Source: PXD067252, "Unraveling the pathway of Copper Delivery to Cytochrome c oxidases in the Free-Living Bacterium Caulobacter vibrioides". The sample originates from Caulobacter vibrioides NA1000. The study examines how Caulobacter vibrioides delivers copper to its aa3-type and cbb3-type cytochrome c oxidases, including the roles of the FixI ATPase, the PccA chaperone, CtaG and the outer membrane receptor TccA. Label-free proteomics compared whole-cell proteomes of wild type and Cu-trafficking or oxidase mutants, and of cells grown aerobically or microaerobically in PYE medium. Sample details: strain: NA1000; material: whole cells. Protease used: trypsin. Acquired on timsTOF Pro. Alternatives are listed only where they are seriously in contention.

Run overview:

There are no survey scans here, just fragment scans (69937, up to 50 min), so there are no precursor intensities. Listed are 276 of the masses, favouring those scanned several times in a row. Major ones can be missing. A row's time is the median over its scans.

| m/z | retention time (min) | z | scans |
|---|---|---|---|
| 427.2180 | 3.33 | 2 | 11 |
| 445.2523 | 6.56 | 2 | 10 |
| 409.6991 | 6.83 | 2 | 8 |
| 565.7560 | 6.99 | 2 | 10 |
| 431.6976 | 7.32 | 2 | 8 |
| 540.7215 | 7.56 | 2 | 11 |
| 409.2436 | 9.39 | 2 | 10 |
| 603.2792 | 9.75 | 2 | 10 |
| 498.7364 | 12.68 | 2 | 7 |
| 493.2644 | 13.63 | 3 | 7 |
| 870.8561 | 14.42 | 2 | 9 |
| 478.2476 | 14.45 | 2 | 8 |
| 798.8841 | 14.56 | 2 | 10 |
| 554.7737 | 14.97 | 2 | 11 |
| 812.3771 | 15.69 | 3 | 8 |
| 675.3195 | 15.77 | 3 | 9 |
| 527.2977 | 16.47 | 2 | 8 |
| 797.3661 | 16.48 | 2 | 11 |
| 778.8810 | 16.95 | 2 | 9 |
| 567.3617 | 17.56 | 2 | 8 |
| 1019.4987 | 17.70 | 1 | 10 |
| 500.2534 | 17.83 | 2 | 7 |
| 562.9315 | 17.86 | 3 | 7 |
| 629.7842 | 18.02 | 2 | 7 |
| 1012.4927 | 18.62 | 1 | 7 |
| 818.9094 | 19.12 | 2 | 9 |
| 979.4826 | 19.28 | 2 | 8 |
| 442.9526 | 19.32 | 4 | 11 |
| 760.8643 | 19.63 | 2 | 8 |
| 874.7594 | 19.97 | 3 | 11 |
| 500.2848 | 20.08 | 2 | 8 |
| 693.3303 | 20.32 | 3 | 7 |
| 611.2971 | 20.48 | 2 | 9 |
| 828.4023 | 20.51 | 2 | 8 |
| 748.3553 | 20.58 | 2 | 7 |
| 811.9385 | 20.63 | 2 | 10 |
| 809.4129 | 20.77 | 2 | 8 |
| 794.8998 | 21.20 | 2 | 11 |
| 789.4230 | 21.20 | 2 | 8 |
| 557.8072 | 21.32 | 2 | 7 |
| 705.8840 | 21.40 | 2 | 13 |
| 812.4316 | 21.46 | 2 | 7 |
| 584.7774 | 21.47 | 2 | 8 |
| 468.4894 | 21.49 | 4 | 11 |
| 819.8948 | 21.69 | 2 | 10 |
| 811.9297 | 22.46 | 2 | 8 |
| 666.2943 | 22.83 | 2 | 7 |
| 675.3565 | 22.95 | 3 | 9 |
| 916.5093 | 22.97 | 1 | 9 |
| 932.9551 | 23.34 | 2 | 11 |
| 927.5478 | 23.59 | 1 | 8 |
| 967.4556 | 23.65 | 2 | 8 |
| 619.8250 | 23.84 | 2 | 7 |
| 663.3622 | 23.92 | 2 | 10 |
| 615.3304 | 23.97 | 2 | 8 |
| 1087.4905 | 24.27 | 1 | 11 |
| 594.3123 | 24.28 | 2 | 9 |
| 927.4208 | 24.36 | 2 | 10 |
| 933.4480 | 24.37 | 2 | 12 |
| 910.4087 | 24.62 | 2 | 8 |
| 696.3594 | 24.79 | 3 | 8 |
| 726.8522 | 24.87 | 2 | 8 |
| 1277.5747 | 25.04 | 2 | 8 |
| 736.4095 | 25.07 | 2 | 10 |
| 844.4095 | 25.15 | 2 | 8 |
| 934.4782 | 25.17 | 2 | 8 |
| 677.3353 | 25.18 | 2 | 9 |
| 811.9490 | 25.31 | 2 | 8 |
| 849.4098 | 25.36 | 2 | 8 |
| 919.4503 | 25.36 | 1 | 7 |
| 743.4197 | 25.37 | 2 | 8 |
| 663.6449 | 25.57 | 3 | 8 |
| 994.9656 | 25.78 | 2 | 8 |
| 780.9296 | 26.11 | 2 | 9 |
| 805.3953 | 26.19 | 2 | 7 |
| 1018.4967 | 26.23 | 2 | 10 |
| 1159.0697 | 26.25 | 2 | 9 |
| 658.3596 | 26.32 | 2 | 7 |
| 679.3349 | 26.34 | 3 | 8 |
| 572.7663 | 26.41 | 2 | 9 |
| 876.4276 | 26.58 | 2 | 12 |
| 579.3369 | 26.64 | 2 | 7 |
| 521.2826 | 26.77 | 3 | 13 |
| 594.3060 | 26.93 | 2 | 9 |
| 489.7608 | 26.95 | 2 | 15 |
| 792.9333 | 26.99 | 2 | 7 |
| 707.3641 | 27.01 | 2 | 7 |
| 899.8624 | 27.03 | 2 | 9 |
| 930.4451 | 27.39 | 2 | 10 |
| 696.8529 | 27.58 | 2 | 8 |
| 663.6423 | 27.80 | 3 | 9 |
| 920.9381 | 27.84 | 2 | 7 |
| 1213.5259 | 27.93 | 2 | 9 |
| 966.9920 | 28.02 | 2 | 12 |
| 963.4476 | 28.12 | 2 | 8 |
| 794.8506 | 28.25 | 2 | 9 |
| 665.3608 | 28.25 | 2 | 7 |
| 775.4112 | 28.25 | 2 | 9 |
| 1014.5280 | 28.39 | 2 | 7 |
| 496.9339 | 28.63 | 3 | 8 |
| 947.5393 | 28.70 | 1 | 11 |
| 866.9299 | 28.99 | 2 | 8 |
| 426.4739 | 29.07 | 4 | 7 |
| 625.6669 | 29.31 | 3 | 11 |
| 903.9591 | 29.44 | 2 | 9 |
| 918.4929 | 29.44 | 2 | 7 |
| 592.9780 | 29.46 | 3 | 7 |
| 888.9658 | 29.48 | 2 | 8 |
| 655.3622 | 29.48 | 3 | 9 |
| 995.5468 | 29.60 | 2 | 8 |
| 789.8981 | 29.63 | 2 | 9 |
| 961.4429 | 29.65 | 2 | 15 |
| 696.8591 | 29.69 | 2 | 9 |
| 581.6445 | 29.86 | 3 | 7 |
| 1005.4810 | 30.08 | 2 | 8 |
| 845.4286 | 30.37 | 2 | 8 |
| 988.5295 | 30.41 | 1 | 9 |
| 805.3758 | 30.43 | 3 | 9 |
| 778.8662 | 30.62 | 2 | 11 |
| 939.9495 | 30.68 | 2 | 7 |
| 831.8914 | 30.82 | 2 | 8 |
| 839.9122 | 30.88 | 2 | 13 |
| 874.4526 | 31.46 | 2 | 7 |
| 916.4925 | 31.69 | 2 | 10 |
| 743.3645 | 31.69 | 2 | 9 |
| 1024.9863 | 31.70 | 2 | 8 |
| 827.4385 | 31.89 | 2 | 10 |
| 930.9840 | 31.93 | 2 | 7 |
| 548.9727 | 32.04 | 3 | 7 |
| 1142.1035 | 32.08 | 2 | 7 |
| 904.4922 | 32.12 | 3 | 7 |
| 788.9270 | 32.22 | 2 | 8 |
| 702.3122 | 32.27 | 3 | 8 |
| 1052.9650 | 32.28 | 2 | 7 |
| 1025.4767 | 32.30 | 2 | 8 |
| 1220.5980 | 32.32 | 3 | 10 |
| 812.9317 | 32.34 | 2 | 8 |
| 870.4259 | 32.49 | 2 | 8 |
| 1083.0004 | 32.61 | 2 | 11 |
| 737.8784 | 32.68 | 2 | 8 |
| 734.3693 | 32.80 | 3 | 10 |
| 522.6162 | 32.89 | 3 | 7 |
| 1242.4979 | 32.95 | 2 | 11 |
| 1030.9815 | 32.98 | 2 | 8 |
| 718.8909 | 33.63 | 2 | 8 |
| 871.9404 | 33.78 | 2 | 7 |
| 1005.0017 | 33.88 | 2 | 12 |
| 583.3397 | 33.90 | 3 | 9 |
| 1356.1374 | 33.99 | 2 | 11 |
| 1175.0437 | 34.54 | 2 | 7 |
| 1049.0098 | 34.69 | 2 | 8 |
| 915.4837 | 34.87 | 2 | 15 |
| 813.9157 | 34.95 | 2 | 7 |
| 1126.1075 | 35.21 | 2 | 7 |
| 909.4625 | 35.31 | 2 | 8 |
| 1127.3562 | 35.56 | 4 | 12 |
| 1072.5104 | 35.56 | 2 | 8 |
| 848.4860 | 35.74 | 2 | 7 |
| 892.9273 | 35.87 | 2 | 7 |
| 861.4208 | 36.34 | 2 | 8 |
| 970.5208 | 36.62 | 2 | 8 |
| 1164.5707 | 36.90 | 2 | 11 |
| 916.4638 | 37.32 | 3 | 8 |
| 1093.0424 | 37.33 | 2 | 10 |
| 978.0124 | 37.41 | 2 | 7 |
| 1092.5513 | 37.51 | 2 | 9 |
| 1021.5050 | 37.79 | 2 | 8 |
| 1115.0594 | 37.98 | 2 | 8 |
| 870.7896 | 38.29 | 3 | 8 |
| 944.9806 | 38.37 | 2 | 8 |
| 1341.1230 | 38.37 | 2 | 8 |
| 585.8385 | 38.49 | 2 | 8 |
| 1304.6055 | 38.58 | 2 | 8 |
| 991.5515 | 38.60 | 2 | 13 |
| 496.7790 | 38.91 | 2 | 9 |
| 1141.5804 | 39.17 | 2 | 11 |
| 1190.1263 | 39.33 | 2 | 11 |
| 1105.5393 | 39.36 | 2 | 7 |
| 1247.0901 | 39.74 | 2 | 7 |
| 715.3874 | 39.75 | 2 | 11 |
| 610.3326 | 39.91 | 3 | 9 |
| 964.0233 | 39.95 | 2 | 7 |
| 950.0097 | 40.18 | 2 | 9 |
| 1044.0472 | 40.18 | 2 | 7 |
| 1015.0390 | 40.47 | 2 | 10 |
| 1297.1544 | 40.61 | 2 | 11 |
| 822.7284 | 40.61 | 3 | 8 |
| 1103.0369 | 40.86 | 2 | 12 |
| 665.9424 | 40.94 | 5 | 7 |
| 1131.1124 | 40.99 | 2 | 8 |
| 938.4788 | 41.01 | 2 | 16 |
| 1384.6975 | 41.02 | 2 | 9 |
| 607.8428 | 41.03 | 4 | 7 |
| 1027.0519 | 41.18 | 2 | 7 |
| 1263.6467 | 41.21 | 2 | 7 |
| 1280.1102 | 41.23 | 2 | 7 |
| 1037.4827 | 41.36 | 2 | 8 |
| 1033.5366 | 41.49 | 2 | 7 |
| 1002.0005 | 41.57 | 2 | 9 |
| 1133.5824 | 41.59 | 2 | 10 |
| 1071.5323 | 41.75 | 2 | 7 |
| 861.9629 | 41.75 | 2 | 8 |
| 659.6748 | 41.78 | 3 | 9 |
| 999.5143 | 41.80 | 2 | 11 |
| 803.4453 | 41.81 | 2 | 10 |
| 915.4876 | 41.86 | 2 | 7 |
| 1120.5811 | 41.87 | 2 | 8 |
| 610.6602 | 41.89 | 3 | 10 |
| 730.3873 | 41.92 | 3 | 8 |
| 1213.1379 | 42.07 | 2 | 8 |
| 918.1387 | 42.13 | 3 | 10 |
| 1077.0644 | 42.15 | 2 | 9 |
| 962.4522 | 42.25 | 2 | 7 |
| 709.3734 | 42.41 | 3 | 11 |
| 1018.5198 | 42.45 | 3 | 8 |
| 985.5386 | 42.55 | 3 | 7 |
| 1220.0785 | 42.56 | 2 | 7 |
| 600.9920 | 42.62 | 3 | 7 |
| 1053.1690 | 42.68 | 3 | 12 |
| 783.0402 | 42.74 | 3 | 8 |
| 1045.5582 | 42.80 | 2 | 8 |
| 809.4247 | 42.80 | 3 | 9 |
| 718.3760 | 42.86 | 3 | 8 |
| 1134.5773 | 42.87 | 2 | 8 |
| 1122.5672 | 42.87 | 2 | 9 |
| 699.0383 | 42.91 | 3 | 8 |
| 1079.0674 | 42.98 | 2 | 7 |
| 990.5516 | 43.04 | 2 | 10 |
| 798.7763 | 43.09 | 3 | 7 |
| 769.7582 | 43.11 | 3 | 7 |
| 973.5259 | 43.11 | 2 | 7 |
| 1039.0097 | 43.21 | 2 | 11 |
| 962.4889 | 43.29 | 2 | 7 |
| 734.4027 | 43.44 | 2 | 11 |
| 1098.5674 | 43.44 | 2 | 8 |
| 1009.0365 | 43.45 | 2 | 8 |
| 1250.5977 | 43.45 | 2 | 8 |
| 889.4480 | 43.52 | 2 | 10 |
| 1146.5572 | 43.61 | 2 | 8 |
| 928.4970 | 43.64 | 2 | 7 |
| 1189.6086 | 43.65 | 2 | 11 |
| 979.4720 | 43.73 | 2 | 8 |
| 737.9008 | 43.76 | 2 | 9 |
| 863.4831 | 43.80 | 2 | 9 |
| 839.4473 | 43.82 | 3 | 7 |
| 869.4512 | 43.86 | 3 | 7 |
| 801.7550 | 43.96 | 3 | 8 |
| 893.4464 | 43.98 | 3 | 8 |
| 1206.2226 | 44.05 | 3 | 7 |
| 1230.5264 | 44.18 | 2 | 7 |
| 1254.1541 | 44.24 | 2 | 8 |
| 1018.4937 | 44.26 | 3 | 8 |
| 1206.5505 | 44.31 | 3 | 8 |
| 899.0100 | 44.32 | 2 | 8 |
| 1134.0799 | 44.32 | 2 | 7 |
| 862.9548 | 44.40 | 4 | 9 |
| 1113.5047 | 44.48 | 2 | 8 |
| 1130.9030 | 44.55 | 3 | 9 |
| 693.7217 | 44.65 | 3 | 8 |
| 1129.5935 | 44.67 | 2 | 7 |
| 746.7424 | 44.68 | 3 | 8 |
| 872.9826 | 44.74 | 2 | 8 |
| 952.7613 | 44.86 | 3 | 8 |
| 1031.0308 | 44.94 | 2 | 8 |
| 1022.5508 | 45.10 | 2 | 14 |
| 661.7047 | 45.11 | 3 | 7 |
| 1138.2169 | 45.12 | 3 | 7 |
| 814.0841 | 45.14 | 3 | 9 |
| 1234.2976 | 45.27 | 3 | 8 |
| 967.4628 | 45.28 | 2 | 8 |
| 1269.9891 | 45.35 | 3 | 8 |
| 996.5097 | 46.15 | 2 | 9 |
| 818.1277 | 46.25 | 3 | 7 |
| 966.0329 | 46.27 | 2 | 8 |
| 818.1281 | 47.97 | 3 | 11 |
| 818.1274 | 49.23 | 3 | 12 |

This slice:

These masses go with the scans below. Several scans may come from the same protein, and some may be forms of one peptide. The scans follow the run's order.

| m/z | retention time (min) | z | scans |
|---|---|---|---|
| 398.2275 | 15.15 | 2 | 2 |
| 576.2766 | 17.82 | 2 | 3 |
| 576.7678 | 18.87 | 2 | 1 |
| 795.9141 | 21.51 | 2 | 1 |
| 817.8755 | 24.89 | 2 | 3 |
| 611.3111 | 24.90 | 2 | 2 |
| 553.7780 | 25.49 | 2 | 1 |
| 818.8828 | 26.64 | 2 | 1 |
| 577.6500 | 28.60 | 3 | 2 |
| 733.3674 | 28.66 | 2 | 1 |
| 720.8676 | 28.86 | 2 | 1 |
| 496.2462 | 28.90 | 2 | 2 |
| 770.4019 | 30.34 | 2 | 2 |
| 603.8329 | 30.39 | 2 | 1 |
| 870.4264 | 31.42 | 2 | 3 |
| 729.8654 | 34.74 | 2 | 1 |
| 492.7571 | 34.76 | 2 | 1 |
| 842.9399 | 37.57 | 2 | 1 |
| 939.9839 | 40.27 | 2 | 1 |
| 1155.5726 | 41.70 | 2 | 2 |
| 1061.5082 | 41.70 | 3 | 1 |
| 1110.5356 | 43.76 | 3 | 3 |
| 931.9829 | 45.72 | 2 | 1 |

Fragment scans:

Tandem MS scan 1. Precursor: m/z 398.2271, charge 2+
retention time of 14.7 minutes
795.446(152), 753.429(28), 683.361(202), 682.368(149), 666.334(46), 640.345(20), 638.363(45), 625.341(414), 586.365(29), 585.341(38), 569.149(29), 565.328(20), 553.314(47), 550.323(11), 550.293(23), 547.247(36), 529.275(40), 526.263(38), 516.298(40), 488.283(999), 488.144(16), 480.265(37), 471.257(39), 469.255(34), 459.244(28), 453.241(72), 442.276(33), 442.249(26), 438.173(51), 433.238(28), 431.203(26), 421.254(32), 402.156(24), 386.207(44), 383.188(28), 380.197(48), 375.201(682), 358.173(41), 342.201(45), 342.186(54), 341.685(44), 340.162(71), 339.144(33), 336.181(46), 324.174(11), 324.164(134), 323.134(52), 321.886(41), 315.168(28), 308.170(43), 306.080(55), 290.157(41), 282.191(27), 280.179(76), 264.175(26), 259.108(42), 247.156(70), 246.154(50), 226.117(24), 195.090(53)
Putative peptide: LGHLEAR
Match confidence: 99%
Source protein: 2-hydroxychromene-2-carboxylate isomerase (CCNA_01229, A0A0H3C6V0)
Interpreted peaks:
246.15	y2
280.18	a3
290.16	b3-H2O
308.17	b3
341.69	y6²⁺
358.17	y3-NH3
375.20	y3
421.25	b4
471.26	y4-NH3
488.28	y4
550.29	b5
625.34	y5
682.37	y6
795.45	prec

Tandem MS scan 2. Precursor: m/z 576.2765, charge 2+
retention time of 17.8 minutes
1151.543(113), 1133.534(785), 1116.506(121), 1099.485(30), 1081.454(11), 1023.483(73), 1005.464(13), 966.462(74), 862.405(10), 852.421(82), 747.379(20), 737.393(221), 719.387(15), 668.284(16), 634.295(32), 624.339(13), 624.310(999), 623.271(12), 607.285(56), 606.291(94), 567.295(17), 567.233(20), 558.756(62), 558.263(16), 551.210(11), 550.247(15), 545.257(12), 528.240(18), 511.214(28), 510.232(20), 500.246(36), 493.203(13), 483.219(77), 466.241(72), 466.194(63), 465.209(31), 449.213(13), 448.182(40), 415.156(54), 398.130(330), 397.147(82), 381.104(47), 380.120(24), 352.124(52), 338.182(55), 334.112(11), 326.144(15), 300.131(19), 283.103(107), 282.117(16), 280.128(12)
Putative peptide: QGNDIGTQYR
Match confidence: 99%
Source protein: Peptide methionine sulfoxide reductase MsrA 1 (msrA1, Q9A9I6)
Interpreted peaks:
282.12	b3-H2O
283.10	b3-NH3
300.13	b3
338.18	y2
397.15	b4-H2O
398.13	b4-NH3
415.16	b4
449.21	y3-NH3
466.24	y3
500.25	a5
510.23	b5-H2O
511.21	b5-NH3
528.24	b5
607.29	y5-NH3
624.31	y5
719.39	y6-H2O
737.39	y6
852.42	y7
966.46	y8
1023.48	y9
1151.54	prec

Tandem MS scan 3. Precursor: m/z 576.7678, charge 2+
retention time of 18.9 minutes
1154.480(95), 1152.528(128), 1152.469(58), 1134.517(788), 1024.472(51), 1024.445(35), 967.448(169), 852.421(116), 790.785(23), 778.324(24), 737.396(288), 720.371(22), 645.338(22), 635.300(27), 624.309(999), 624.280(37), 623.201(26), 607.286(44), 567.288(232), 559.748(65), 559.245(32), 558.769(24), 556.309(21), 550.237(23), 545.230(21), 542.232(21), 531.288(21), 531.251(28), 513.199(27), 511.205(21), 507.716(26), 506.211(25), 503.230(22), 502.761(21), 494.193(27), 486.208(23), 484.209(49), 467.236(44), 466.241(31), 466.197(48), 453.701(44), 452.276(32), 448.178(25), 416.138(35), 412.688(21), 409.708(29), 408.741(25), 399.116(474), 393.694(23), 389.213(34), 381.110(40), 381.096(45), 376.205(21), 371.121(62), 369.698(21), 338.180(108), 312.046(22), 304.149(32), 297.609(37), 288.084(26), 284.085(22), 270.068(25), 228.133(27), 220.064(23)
Against scan 2, the neutral mass is about 0.98 Da heavier. The peaks in common include scan 2's y2, y3, y5, y6 and y7. Shifted by that mass: that scan's b4 to 416.14, y8 to 967.45, y9 to 1024.47.
Putative peptide: QGN[Deamidated]DIGTQYR
Match confidence: 99%
Source protein: Peptide methionine sulfoxide reductase MsrA 1 (msrA1, Q9A9I6)
Interpreted peaks:
284.09	b3-NH3
288.08	int GN[Deamidated]D
304.15	y5-NH3²⁺
338.18	y2
399.12	b4-NH3
416.14	b4
466.24	y3
567.29	y4
607.29	y5-NH3
624.31	y5
720.37	y6-NH3
737.40	y6
852.42	y7
967.45	y8
1024.47	y9
1152.53	prec

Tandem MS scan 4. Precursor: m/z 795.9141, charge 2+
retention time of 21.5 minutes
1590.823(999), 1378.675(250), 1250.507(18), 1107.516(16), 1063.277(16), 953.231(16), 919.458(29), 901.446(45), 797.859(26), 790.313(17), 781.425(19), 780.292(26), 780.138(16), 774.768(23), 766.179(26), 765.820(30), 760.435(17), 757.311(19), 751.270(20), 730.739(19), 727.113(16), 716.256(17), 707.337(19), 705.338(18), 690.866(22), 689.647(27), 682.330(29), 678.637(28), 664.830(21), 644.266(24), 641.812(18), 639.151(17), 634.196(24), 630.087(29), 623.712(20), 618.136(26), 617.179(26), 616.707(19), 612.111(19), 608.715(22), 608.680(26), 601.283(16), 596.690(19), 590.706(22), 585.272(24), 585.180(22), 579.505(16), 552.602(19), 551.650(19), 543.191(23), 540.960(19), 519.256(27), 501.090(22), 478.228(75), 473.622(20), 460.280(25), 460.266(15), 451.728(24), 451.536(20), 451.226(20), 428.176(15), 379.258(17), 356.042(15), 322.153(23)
Putative peptide: LVPPPADSAAPDRER
Match confidence: 60%
Source protein: 2-hydroxychromene-2-carboxylate isomerase (CCNA_01229, A0A0H3C6V0), if the peptide is right
Interpreted peaks:
451.23	y8²⁺
460.27	y3
901.45	y8
1378.68	y13
1590.82	prec

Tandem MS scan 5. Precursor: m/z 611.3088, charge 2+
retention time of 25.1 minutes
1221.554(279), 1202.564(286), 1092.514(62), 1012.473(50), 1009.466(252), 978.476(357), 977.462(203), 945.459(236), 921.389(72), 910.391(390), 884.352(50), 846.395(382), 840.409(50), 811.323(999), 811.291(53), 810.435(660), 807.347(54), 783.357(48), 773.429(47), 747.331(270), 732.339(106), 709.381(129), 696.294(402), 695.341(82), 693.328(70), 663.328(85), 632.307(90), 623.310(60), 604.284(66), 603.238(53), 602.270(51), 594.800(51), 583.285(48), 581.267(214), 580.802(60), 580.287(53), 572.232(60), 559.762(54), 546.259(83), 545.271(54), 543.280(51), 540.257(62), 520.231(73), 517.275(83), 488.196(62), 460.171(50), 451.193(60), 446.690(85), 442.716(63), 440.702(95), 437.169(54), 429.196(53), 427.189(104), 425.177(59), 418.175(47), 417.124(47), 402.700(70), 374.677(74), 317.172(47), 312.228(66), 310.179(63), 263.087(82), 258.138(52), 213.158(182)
Putative peptide: VLVVDDSATM[Oxidation]R
Match confidence: 99%
Source protein: Protein-glutamate methylesterase/protein-glutamine glutaminase 1 (cheB1, O87717)
Interpreted peaks:
213.16	b2
312.23	b3
429.20	int VVDD
446.69	y8-H2O²⁺
517.28	y5-CH4SO
581.27	y5
696.29	y6
811.32	y7
846.40	y8-CH4SO
910.39	y8
945.46	y9-CH4SO
1009.47	y9

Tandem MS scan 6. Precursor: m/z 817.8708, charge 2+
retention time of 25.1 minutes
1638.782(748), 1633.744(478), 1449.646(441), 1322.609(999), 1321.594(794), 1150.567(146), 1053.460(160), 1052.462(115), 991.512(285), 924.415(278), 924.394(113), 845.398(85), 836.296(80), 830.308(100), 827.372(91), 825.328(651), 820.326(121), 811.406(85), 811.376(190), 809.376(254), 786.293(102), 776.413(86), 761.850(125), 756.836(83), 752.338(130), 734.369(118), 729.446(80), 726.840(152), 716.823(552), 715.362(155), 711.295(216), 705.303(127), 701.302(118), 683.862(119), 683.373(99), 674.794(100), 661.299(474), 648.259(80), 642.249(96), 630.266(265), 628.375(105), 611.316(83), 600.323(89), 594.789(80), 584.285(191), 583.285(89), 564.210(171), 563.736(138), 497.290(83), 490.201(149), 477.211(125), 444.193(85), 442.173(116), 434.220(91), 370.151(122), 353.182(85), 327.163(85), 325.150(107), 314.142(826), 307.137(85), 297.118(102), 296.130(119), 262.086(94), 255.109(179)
Putative peptide: NAQPTAQVNFDNC[Carbamidomethyl]R
Match confidence: 99%
Source protein: Acyl-CoA dehydrogenase, short-chain specific (CCNA_01412, A0A0H3C6G8)
Interpreted peaks:
296.13	b3-H2O
297.12	b3-NH3
314.14	b3
327.16	int QPT
564.21	y4
583.29	b6
611.32	int PTAQVN
661.30	y11²⁺
711.30	y5
716.82	y12-NH3²⁺
752.34	y13-NH3²⁺
825.33	y6
924.39	y7
1052.46	y8
1321.59	y11
1322.61	y11 iso1
1449.65	y12

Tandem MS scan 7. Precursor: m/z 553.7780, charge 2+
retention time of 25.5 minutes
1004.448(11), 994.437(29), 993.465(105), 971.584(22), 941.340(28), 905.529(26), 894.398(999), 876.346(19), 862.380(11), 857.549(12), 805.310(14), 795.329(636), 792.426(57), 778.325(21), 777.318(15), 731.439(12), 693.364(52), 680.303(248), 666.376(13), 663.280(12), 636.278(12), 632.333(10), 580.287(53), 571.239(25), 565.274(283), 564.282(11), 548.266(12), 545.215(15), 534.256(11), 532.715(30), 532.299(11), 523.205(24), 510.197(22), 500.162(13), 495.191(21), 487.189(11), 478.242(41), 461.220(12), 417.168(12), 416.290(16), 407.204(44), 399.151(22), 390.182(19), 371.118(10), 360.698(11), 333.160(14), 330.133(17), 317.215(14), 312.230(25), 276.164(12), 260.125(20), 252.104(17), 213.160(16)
Putative peptide: LVVDDSATMR
Match confidence: 99%
Source protein: Protein-glutamate methylesterase/protein-glutamine glutaminase 1 (cheB1, O87717)
Interpreted peaks:
213.16	b2
260.13	int SAT
312.23	b3
390.18	y3-NH3
407.20	y3
461.22	y4-NH3
478.24	y4
565.27	y5
663.28	y6-NH3
680.30	y6
777.32	y7-H2O
795.33	y7
894.40	y8
993.47	y9

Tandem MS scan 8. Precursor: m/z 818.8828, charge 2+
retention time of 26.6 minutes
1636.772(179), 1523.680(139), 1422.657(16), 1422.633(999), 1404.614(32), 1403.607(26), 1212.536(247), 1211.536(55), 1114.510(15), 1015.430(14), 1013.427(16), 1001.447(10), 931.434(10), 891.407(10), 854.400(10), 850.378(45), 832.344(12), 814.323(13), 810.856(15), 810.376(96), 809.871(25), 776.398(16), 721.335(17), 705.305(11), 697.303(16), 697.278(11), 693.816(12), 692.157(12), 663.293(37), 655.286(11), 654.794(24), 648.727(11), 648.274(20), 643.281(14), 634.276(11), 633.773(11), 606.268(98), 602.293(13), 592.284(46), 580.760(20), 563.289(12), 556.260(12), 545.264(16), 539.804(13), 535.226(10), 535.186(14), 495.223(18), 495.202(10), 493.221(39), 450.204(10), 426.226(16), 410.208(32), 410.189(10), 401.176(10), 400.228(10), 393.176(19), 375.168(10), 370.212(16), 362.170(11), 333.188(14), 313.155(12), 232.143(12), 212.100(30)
Putative peptide: ITPNPTYEEVC[Carbamidomethyl]TGR
Match confidence: 99%
Source protein: Peptide methionine sulfoxide reductase MsrA 1 (msrA1, Q9A9I6)
Interpreted peaks:
232.14	y2
333.19	y3
362.17	int PTY
493.22	y4
592.28	y5
606.27	y10²⁺
663.29	y11²⁺
721.34	y6
809.87	prec-H2O²⁺
810.38	prec-NH3²⁺
850.38	y7
1013.43	y8
1211.54	y10
1404.61	y12-H2O
1422.63	y12
1523.68	y13
1636.77	prec

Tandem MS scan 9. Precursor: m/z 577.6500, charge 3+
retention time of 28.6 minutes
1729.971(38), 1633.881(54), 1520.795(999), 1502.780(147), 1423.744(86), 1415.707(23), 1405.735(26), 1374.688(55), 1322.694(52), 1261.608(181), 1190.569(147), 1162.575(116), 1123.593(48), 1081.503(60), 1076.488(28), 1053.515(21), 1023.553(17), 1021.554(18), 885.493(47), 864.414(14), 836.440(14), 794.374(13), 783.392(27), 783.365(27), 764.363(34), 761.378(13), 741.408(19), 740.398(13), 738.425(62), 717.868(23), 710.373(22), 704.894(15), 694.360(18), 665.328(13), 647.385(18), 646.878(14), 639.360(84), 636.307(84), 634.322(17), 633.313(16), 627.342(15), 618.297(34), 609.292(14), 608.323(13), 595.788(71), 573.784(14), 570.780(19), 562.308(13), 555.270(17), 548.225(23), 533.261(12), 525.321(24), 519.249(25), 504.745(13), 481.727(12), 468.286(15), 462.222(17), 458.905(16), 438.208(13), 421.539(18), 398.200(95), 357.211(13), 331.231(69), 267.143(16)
Putative peptide: PIPTAQTHFVNGHALK
Match confidence: 99%
Source protein: Peptide methionine sulfoxide reductase MsrA 1 (msrA1, Q9A9I6)
Interpreted peaks:
331.23	y3
438.21	int AQTH
468.29	y4
525.32	y5
562.31	y10²⁺
636.31	int PTAQTH
639.36	y6
738.43	y7
885.49	y8
1123.59	y10
1322.69	y12
1405.74	y13-H2O
1423.74	y13
1502.78	y14-H2O
1520.80	y14
1633.88	y15

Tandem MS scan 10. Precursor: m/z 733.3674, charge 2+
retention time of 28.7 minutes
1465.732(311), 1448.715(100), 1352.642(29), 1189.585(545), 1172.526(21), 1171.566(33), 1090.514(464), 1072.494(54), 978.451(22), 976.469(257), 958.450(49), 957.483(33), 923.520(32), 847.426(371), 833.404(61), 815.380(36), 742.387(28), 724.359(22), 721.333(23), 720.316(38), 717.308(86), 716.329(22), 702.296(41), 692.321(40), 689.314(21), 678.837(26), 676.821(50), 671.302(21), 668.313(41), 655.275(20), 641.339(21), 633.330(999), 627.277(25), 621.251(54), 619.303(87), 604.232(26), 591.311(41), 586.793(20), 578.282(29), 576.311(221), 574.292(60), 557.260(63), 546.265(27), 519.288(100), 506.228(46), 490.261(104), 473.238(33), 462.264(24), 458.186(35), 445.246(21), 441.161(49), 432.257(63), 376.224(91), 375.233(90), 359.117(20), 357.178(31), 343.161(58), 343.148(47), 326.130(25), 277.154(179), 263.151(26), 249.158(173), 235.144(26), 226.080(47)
Putative peptide: IYVNEDVGGSGLSR
Match confidence: 99%
Source protein: Acyl-CoA dehydrogenase, short-chain specific (CCNA_01412, A0A0H3C6G8)
Interpreted peaks:
249.16	a2
277.15	b2
343.16	int VNE
359.12	int NED
375.23	y3
376.22	b3
432.26	y4
458.19	int VNED
473.24	b4-NH3
490.26	b4
506.23	int YVNE
519.29	y5
576.31	y6
591.31	a5
619.30	b5
633.33	y7
668.31	y13-NH3²⁺
676.82	y13²⁺
716.33	b6-H2O
717.31	b6-NH3
724.36	prec-H2O²⁺
833.40	b7
847.43	y9
958.45	y10-H2O
976.47	y10
1072.49	y11-H2O
1090.51	y11
1171.57	y12-H2O
1189.59	y12
1352.64	y13
1465.73	prec

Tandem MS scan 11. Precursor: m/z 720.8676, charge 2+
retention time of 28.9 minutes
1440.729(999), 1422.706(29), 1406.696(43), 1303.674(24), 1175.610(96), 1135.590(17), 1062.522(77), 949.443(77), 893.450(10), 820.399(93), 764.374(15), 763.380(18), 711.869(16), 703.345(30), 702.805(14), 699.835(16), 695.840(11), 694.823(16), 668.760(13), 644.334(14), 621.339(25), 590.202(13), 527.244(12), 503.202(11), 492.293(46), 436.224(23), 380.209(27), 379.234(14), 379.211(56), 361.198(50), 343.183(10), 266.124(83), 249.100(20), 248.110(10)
Putative peptide: HQILEGTNEIMR
Match confidence: 99%
Source protein: Acyl-CoA dehydrogenase, short-chain specific (CCNA_01412, A0A0H3C6G8)
Interpreted peaks:
248.11	b2-H2O
249.10	b2-NH3
266.12	b2
361.20	b3-H2O
379.21	b3
492.29	b4
621.34	b5
711.87	prec-H2O²⁺
763.38	y6
820.40	y7
893.45	b8
949.44	y8
1062.52	y9
1135.59	b10
1175.61	y10
1303.67	y11
1440.73	prec

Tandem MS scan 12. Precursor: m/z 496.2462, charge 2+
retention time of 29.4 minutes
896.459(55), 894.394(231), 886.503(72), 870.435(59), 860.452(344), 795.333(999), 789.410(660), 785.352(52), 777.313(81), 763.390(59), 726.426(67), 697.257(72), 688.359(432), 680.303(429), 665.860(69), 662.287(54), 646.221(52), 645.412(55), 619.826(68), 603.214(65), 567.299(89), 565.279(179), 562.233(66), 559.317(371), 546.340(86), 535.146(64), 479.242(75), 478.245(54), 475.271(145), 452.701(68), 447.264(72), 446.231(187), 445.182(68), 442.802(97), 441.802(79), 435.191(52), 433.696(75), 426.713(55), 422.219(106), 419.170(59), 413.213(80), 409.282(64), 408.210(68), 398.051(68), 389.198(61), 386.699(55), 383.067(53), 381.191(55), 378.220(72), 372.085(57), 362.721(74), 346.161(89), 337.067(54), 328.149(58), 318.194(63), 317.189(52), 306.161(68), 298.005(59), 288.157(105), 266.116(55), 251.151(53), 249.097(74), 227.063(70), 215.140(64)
Putative peptide: MATELEAAR
Match confidence: 99%
Source protein: Acyl-CoA dehydrogenase, short-chain specific (CCNA_01412, A0A0H3C6G8)
Interpreted peaks:
317.19	y3
386.70	y7-NH3²⁺
422.22	y8-NH3²⁺
446.23	y4
559.32	y5
688.36	y6
789.41	y7
860.45	y8

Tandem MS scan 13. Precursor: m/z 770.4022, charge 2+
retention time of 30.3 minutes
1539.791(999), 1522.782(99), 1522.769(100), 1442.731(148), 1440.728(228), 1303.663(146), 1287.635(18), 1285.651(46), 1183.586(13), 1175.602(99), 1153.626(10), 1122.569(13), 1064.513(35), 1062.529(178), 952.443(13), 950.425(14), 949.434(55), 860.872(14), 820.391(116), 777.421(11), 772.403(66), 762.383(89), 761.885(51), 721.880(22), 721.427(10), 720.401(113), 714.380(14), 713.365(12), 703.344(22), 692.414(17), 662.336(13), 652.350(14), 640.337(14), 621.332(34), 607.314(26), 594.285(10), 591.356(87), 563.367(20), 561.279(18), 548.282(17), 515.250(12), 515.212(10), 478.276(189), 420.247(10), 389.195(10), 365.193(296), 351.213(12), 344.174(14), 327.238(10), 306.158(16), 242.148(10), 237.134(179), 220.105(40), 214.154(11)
Relative to scan 11, the neutral mass is about 99.07 Da heavier. Recurring here: scan 11's y7, y8, y9, y10 and y11. Shifted by that mass: scan 11's b2 to 365.19 (b3 here), b3 to 478.28 (b4 here), b4 to 591.36 (b5 here), b5 to 720.40 (b6 here).
Putative peptide: VHQILEGTNEIMR
Match confidence: 99%
Source protein: Acyl-CoA dehydrogenase, short-chain specific (CCNA_01412, A0A0H3C6G8)
Interpreted peaks:
214.15	int QI-CO
237.13	b2
242.15	int QI
306.16	y2
365.19	b3
478.28	b4
548.28	y4
561.28	b10²⁺
563.37	a5
591.36	b5
652.35	y11²⁺
662.34	y5
720.40	b6
761.89	prec-NH3²⁺
762.38	prec-NH3²⁺ iso1
777.42	b7
820.39	y7
949.43	y8
1062.53	y9
1175.60	y10
1285.65	y11-H2O
1303.66	y11
1440.73	y12
1539.79	prec

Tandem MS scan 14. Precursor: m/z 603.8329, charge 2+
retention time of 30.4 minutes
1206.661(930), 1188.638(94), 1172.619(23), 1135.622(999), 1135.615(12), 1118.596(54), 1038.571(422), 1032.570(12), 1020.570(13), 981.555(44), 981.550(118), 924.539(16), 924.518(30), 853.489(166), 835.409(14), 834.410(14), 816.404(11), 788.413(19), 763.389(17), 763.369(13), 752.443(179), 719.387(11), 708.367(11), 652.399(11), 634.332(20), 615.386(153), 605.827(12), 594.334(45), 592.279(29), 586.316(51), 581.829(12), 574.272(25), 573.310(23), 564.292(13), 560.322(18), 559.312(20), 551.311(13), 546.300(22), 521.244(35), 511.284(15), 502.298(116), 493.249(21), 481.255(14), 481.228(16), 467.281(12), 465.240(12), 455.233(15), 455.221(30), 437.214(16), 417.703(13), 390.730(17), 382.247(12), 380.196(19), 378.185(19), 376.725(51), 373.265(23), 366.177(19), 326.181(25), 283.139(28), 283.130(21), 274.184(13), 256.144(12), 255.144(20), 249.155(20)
Putative peptide: APGGATHLEVVR
Match confidence: 99%
Source protein: Protein-glutamate methylesterase/protein-glutamine glutaminase 1 (cheB1, O87717)
Interpreted peaks:
255.14	a4
274.18	y2
283.14	b4
376.73	y6²⁺
380.20	int HLE
417.70	b9²⁺
437.21	b6-H2O
455.22	b6
502.30	y4
511.28	y10-NH3²⁺
521.24	int PGGATH
559.31	y11-H2O²⁺
564.29	a7
574.27	b7-H2O
592.28	b7
615.39	y5
752.44	y6
816.40	b9-H2O
834.41	b9
835.41	b9 iso1
853.49	y7
924.52	y8
981.55	y9
1020.57	y10-H2O
1038.57	y10
1118.60	y11-NH3
1135.62	y11
1206.66	prec

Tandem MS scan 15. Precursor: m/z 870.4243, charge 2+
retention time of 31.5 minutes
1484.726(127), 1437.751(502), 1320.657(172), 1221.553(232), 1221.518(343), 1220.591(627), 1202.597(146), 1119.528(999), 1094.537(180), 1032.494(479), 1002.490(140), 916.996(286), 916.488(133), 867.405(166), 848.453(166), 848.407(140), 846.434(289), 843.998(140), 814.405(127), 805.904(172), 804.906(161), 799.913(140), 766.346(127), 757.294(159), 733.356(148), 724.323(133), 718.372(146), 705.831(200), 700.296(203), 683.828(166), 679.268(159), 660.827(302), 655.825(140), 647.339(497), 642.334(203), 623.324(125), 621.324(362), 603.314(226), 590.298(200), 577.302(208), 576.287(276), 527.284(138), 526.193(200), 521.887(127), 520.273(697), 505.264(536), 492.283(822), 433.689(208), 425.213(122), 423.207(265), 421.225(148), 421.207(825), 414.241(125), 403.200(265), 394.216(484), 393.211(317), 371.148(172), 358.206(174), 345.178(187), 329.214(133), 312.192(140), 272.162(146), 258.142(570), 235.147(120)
Putative peptide: SGLYVTSDAQAAAAAESK
Match confidence: 99%
Source protein: Peptide methionine sulfoxide reductase MsrA 1 (msrA1, Q9A9I6)
Interpreted peaks:
258.14	b3
345.18	y3-H2O
393.21	a4
403.20	b4-H2O
421.21	b4
492.28	a5
505.26	y5
520.27	b5
603.31	b6-H2O
621.32	b6
647.34	y7
718.37	y8
733.36	y15-NH3²⁺
846.43	y9
1032.49	y11
1119.53	y12
1220.59	y13

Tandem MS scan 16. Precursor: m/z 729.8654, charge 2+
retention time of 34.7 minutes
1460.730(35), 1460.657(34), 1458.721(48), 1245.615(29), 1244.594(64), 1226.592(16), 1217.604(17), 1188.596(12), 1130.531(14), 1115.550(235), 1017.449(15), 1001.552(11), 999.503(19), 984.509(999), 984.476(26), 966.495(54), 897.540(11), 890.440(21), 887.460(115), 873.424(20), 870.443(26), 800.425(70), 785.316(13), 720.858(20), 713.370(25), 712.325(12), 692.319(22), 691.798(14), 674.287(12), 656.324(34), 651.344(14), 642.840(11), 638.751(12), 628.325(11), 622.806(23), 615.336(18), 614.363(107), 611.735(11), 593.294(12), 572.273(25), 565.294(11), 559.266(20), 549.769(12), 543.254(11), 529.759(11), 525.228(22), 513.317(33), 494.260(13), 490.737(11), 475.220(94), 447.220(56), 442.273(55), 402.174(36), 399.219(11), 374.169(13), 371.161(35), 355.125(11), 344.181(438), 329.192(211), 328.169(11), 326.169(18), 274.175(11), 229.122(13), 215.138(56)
Putative peptide: TLEMPSADTALPGR
Match confidence: 99%
Source protein: Peptide methionine sulfoxide reductase MsrA 1 (msrA1, Q9A9I6)
Interpreted peaks:
215.14	b2
326.17	b3-H2O
329.19	y3
344.18	b3
442.27	y4
475.22	b4
513.32	y5
549.77	y11-NH3²⁺
572.27	b5
614.36	y6
622.81	y12²⁺
712.33	b7-H2O
720.86	prec-H2O²⁺
800.43	y8
887.46	y9
966.50	y10-H2O
984.51	y10
1017.45	b10
1115.55	y11
1130.53	b11
1226.59	y12-H2O
1244.59	y12
1458.72	prec

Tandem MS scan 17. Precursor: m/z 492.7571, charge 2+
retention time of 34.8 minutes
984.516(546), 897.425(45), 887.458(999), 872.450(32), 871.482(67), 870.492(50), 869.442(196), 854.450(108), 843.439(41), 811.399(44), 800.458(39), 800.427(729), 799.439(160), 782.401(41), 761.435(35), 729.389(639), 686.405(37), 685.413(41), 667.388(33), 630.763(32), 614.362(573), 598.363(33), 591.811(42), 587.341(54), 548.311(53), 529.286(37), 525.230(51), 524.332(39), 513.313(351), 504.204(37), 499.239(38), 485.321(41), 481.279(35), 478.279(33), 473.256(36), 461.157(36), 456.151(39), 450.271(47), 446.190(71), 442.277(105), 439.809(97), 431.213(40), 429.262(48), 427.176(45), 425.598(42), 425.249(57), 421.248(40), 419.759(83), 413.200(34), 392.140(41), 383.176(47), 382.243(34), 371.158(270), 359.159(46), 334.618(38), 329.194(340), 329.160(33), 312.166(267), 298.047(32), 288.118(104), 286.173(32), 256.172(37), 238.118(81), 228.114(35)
Against scan 16, the neutral mass is about 474.22 Da lighter. Recurring here: that scan's y3, y4, y5, y6, y8 and y9.
Putative peptide: PSADTALPGR
Match confidence: 99%
Source protein: Peptide methionine sulfoxide reductase MsrA 1 (msrA1, Q9A9I6)
Interpreted peaks:
238.12	b3-H2O
288.12	int ADT
312.17	y3-NH3
329.19	y3
359.16	int ADTA
371.16	b4
425.25	y4-NH3
442.28	y4
513.31	y5
525.23	b6-H2O
614.36	y6
729.39	y7
800.43	y8
869.44	y9-H2O
887.46	y9
984.52	prec

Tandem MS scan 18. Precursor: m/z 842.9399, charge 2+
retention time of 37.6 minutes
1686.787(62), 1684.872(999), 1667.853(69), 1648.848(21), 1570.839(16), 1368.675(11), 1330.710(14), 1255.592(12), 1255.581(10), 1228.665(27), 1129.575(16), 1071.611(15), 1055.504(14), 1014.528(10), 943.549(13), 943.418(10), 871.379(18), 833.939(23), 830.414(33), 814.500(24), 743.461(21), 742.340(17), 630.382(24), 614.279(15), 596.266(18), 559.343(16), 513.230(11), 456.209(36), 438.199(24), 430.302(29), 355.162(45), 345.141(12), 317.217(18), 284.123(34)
Putative peptide: PADATGTQEALAEIVAK
Match confidence: 99%
Source protein: Protein-glutamate methylesterase/protein-glutamine glutaminase 1 (cheB1, O87717)
Interpreted peaks:
284.12	b3
317.22	y3
345.14	int DATG
355.16	b4
430.30	y4
438.20	b5-H2O
456.21	b5
513.23	b6
559.34	y5
596.27	b7-H2O
614.28	b7
630.38	y6
742.34	b8
743.46	y7
814.50	y8
833.94	prec-H2O²⁺
871.38	b9
943.55	y9
1055.50	b11
1071.61	y10
1255.58	b13
1330.71	y13
1368.68	b14
1684.87	prec

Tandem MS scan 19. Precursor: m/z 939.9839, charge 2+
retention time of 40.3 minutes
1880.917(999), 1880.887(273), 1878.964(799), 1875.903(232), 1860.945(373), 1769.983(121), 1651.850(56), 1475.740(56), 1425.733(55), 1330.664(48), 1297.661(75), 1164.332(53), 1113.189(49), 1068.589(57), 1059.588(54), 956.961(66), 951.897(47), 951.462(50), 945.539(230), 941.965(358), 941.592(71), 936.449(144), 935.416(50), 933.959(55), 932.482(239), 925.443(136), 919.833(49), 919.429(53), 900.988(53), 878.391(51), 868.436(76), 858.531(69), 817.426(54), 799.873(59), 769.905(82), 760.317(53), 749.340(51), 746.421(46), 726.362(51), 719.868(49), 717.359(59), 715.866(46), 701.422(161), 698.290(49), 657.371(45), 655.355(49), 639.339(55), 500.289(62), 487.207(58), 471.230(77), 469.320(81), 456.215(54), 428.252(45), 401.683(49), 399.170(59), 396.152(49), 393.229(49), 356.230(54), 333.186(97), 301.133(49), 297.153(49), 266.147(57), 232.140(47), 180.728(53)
Putative peptide: QVSLSSM[Oxidation]GQSILDLASAR
Match confidence: 90%
Source protein: Protein-glutamate methylesterase/protein-glutamine glutaminase 1 (cheB1, O87717)
Interpreted peaks:
297.15	b3-H2O
333.19	y3
428.25	b4
500.29	y5-NH3
639.34	y12²⁺
717.36	y14-H2O²⁺
726.36	y14²⁺
749.34	b7
817.43	y16-H2O²⁺
945.54	y9
1475.74	b14
1651.85	y16
1878.96	prec

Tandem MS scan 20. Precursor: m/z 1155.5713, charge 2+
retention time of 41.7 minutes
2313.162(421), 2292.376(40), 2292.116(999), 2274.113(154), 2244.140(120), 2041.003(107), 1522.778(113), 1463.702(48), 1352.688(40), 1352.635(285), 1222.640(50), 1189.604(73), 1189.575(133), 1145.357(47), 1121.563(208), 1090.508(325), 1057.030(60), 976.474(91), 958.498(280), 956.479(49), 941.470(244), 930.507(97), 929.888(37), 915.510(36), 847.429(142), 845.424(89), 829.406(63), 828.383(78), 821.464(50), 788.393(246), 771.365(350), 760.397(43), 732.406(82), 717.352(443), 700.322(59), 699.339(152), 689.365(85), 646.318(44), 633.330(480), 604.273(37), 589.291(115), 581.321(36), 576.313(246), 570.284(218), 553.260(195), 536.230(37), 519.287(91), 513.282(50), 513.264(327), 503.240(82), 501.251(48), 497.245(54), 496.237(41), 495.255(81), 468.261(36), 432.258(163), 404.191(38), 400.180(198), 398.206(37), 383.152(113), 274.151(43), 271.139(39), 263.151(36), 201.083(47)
Against scan 10, this peptide measures about 844.41 Da heavier. The peaks in common include scan 10's y5, y6, y7, y9, y10, y11, y12 and y13. Shifted by that mass: scan 10's b2 to 1121.56 (b11 here), b5 to 1463.70 (b14 here).
Putative peptide: QAAELGFAGIYVNEDVGGSGLSR
Match confidence: 99%
Source protein: Acyl-CoA dehydrogenase, short-chain specific (CCNA_01412, A0A0H3C6G8)
Interpreted peaks:
271.14	b3
383.15	b4-NH3
400.18	b4
432.26	y4
495.26	b5-H2O
496.24	b5-NH3
513.26	b5
519.29	y5
553.26	b6-NH3
570.28	b6
576.31	y6
633.33	y7
689.37	a7
699.34	b7-H2O
700.32	b7-NH3
717.35	b7
732.41	y8
760.40	a8
771.37	b8-NH3
788.39	b8
828.38	b9-NH3
829.41	y9-H2O
845.42	b9
847.43	y9
930.51	a10
941.47	b10-NH3
958.50	b10
976.47	y10
1090.51	y11
1121.56	b11
1189.58	y12
1352.64	y13
1463.70	b14
1522.78	y15

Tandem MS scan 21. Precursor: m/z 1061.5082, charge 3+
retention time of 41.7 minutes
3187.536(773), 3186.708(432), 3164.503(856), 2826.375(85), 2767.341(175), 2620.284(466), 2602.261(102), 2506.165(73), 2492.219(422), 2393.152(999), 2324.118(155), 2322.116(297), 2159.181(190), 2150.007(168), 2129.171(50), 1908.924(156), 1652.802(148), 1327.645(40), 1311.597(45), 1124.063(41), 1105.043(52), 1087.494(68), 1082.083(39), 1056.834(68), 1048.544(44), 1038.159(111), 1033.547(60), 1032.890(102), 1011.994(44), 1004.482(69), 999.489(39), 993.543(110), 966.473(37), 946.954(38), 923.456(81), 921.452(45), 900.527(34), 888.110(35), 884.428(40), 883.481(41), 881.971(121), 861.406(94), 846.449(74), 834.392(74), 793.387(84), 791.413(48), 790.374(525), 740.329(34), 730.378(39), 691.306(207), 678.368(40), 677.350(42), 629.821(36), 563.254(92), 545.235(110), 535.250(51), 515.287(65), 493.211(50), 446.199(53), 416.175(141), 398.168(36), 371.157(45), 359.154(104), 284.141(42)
Putative peptide: ATDAGFQVANDALQLHGGYGYLQDYPLER
Match confidence: 90%
Source protein: Acyl-CoA dehydrogenase, short-chain specific (CCNA_01412, A0A0H3C6G8)
Interpreted peaks:
359.15	b4
398.17	b5-H2O
416.18	b5
535.25	a6
545.24	b6-H2O
563.25	b6
691.31	b7
790.37	b8
834.39	y14²⁺
861.41	b9
1033.55	y8
1652.80	b16
1908.92	y16
2150.01	b21
2322.12	y20
2393.15	y21
2492.22	y22
2506.17	b24
2602.26	y23-H2O
2620.28	y23
2767.34	y24

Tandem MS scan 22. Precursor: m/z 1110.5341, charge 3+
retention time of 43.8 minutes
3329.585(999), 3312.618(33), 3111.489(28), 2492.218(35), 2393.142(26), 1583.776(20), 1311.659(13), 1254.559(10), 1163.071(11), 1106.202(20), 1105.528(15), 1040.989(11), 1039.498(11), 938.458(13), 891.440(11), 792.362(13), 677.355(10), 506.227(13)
Relative to scan 21, the neutral mass is about 147.08 Da heavier. Recurring here: scan 21's y21 and y22. Moved by the same mass: scan 21's b4 to 506.23 (b5 here).
Putative peptide: FATDAGFQVANDALQLHGGYGYLQDYPLER
Match confidence: 60%
Source protein: Acyl-CoA dehydrogenase, short-chain specific (CCNA_01412, A0A0H3C6G8), if the peptide is right
Interpreted peaks:
506.23	b5
677.36	y5
891.44	b17-H2O²⁺
2393.14	y21
2492.22	y22
3111.49	y28
3329.59	prec

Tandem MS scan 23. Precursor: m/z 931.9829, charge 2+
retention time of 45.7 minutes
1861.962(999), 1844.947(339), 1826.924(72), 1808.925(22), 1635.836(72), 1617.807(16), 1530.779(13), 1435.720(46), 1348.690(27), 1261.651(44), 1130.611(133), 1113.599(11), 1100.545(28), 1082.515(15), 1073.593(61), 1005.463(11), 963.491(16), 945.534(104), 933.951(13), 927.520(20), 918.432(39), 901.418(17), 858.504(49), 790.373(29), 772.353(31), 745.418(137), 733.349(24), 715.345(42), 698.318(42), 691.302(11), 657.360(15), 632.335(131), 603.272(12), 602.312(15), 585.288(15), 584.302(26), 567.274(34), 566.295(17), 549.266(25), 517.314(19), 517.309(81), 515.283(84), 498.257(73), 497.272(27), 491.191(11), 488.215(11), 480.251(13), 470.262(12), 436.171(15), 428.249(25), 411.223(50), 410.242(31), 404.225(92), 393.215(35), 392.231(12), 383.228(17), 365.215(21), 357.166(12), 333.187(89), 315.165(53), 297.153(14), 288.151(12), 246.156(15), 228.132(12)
Compared with scan 19, this peptide measures about 16.00 Da lighter. The peaks in common include scan 19's b4, y3 and y9. Shifted by that mass: scan 19's b7 to 733.35, y16 to 1635.84.
Putative peptide: QVSLSSMGQSILDLASAR
Match confidence: 99%
Source protein: Protein-glutamate methylesterase/protein-glutamine glutaminase 1 (cheB1, O87717)
Interpreted peaks:
228.13	b2
246.16	y2
297.15	b3-H2O
315.17	b3
333.19	y3
404.23	y4
410.24	b4-H2O
411.22	b4-NH3
428.25	b4
497.27	b5-H2O
498.26	b5-NH3
515.28	b5
517.31	y5
584.30	b6-H2O
585.29	b6-NH3
602.31	b6
632.34	y6
715.35	b7-H2O
733.35	b7
745.42	y7
790.37	b8
858.50	y8
918.43	b9
927.52	y9-H2O
945.53	y9
1005.46	b10
1073.59	y10
1100.55	b11-H2O
1113.60	y11-NH3
1130.61	y11
1261.65	y12
1348.69	y13
1435.72	y14
1530.78	b15
1617.81	b16
1635.84	y16

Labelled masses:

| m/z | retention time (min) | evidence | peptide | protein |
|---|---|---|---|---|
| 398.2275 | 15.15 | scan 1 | LGHLEAR | 2-hydroxychromene-2-carboxylate isomerase (A0A0H3C6V0) |
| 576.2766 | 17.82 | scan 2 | QGNDIGTQYR | msrA1 |
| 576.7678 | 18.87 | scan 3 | QGN[Deamidated]DIGTQYR | msrA1 |
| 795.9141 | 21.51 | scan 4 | LVPPPADSAAPDRER (uncertain) | 2-hydroxychromene-2-carboxylate isomerase (A0A0H3C6V0), if the peptide is right |
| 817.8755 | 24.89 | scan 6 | NAQPTAQVNFDNC[Carbamidomethyl]R | Acyl-CoA dehydrogenase, short-chain specific (A0A0H3C6G8) |
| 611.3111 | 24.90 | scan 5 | VLVVDDSATM[Oxidation]R | cheB1 |
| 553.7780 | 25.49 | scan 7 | LVVDDSATMR | cheB1 |
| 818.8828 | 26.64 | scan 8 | ITPNPTYEEVC[Carbamidomethyl]TGR | msrA1 |
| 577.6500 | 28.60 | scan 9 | PIPTAQTHFVNGHALK | msrA1 |
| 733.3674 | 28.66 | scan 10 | IYVNEDVGGSGLSR | Acyl-CoA dehydrogenase, short-chain specific (A0A0H3C6G8) |
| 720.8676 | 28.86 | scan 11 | HQILEGTNEIMR | Acyl-CoA dehydrogenase, short-chain specific (A0A0H3C6G8) |
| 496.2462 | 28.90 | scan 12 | MATELEAAR | Acyl-CoA dehydrogenase, short-chain specific (A0A0H3C6G8) |
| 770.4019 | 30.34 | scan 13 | VHQILEGTNEIMR | Acyl-CoA dehydrogenase, short-chain specific (A0A0H3C6G8) |
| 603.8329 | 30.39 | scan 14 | APGGATHLEVVR | cheB1 |
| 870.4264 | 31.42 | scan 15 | SGLYVTSDAQAAAAAESK | msrA1 |
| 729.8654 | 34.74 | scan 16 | TLEMPSADTALPGR | msrA1 |
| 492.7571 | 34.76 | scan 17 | PSADTALPGR | msrA1 |
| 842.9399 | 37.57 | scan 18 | PADATGTQEALAEIVAK | cheB1 |
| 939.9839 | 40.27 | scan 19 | QVSLSSM[Oxidation]GQSILDLASAR | cheB1 |
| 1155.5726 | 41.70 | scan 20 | QAAELGFAGIYVNEDVGGSGLSR | Acyl-CoA dehydrogenase, short-chain specific (A0A0H3C6G8) |
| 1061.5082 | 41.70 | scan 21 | ATDAGFQVANDALQLHGGYGYLQDYPLER | Acyl-CoA dehydrogenase, short-chain specific (A0A0H3C6G8) |
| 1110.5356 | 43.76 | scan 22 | FATDAGFQVANDALQLHGGYGYLQDYPLER (uncertain) | Acyl-CoA dehydrogenase, short-chain specific (A0A0H3C6G8), if the peptide is right |
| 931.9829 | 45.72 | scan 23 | QVSLSSMGQSILDLASAR | cheB1 |

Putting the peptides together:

- Scans 2, 3, 8, 9, 15, 16 and 17: 6 peptides of Peptide methionine sulfoxide reductase MsrA 1 (msrA1, Q9A9I6). These scans cover residues 7-20, 23-38, 79-92 and 129-156 of its 217 residues.
- Scans 5, 7, 14, 18, 19 and 23: 5 peptides of Protein-glutamate methylesterase/protein-glutamine glutaminase 1 (cheB1, O87717). These scans cover residues 6-16, 108-124, 227-238 and 326-343 of its 344 residues.
- Scans 6, 10, 11, 12, 13, 20 and 21: 7 peptides of Acyl-CoA dehydrogenase, short-chain specific (CCNA_01412, A0A0H3C6G8). These scans cover residues 46-68, 205-218, 288-296, 324-352 and 359-371 of its 381 residues. Scan 22 may belong here too.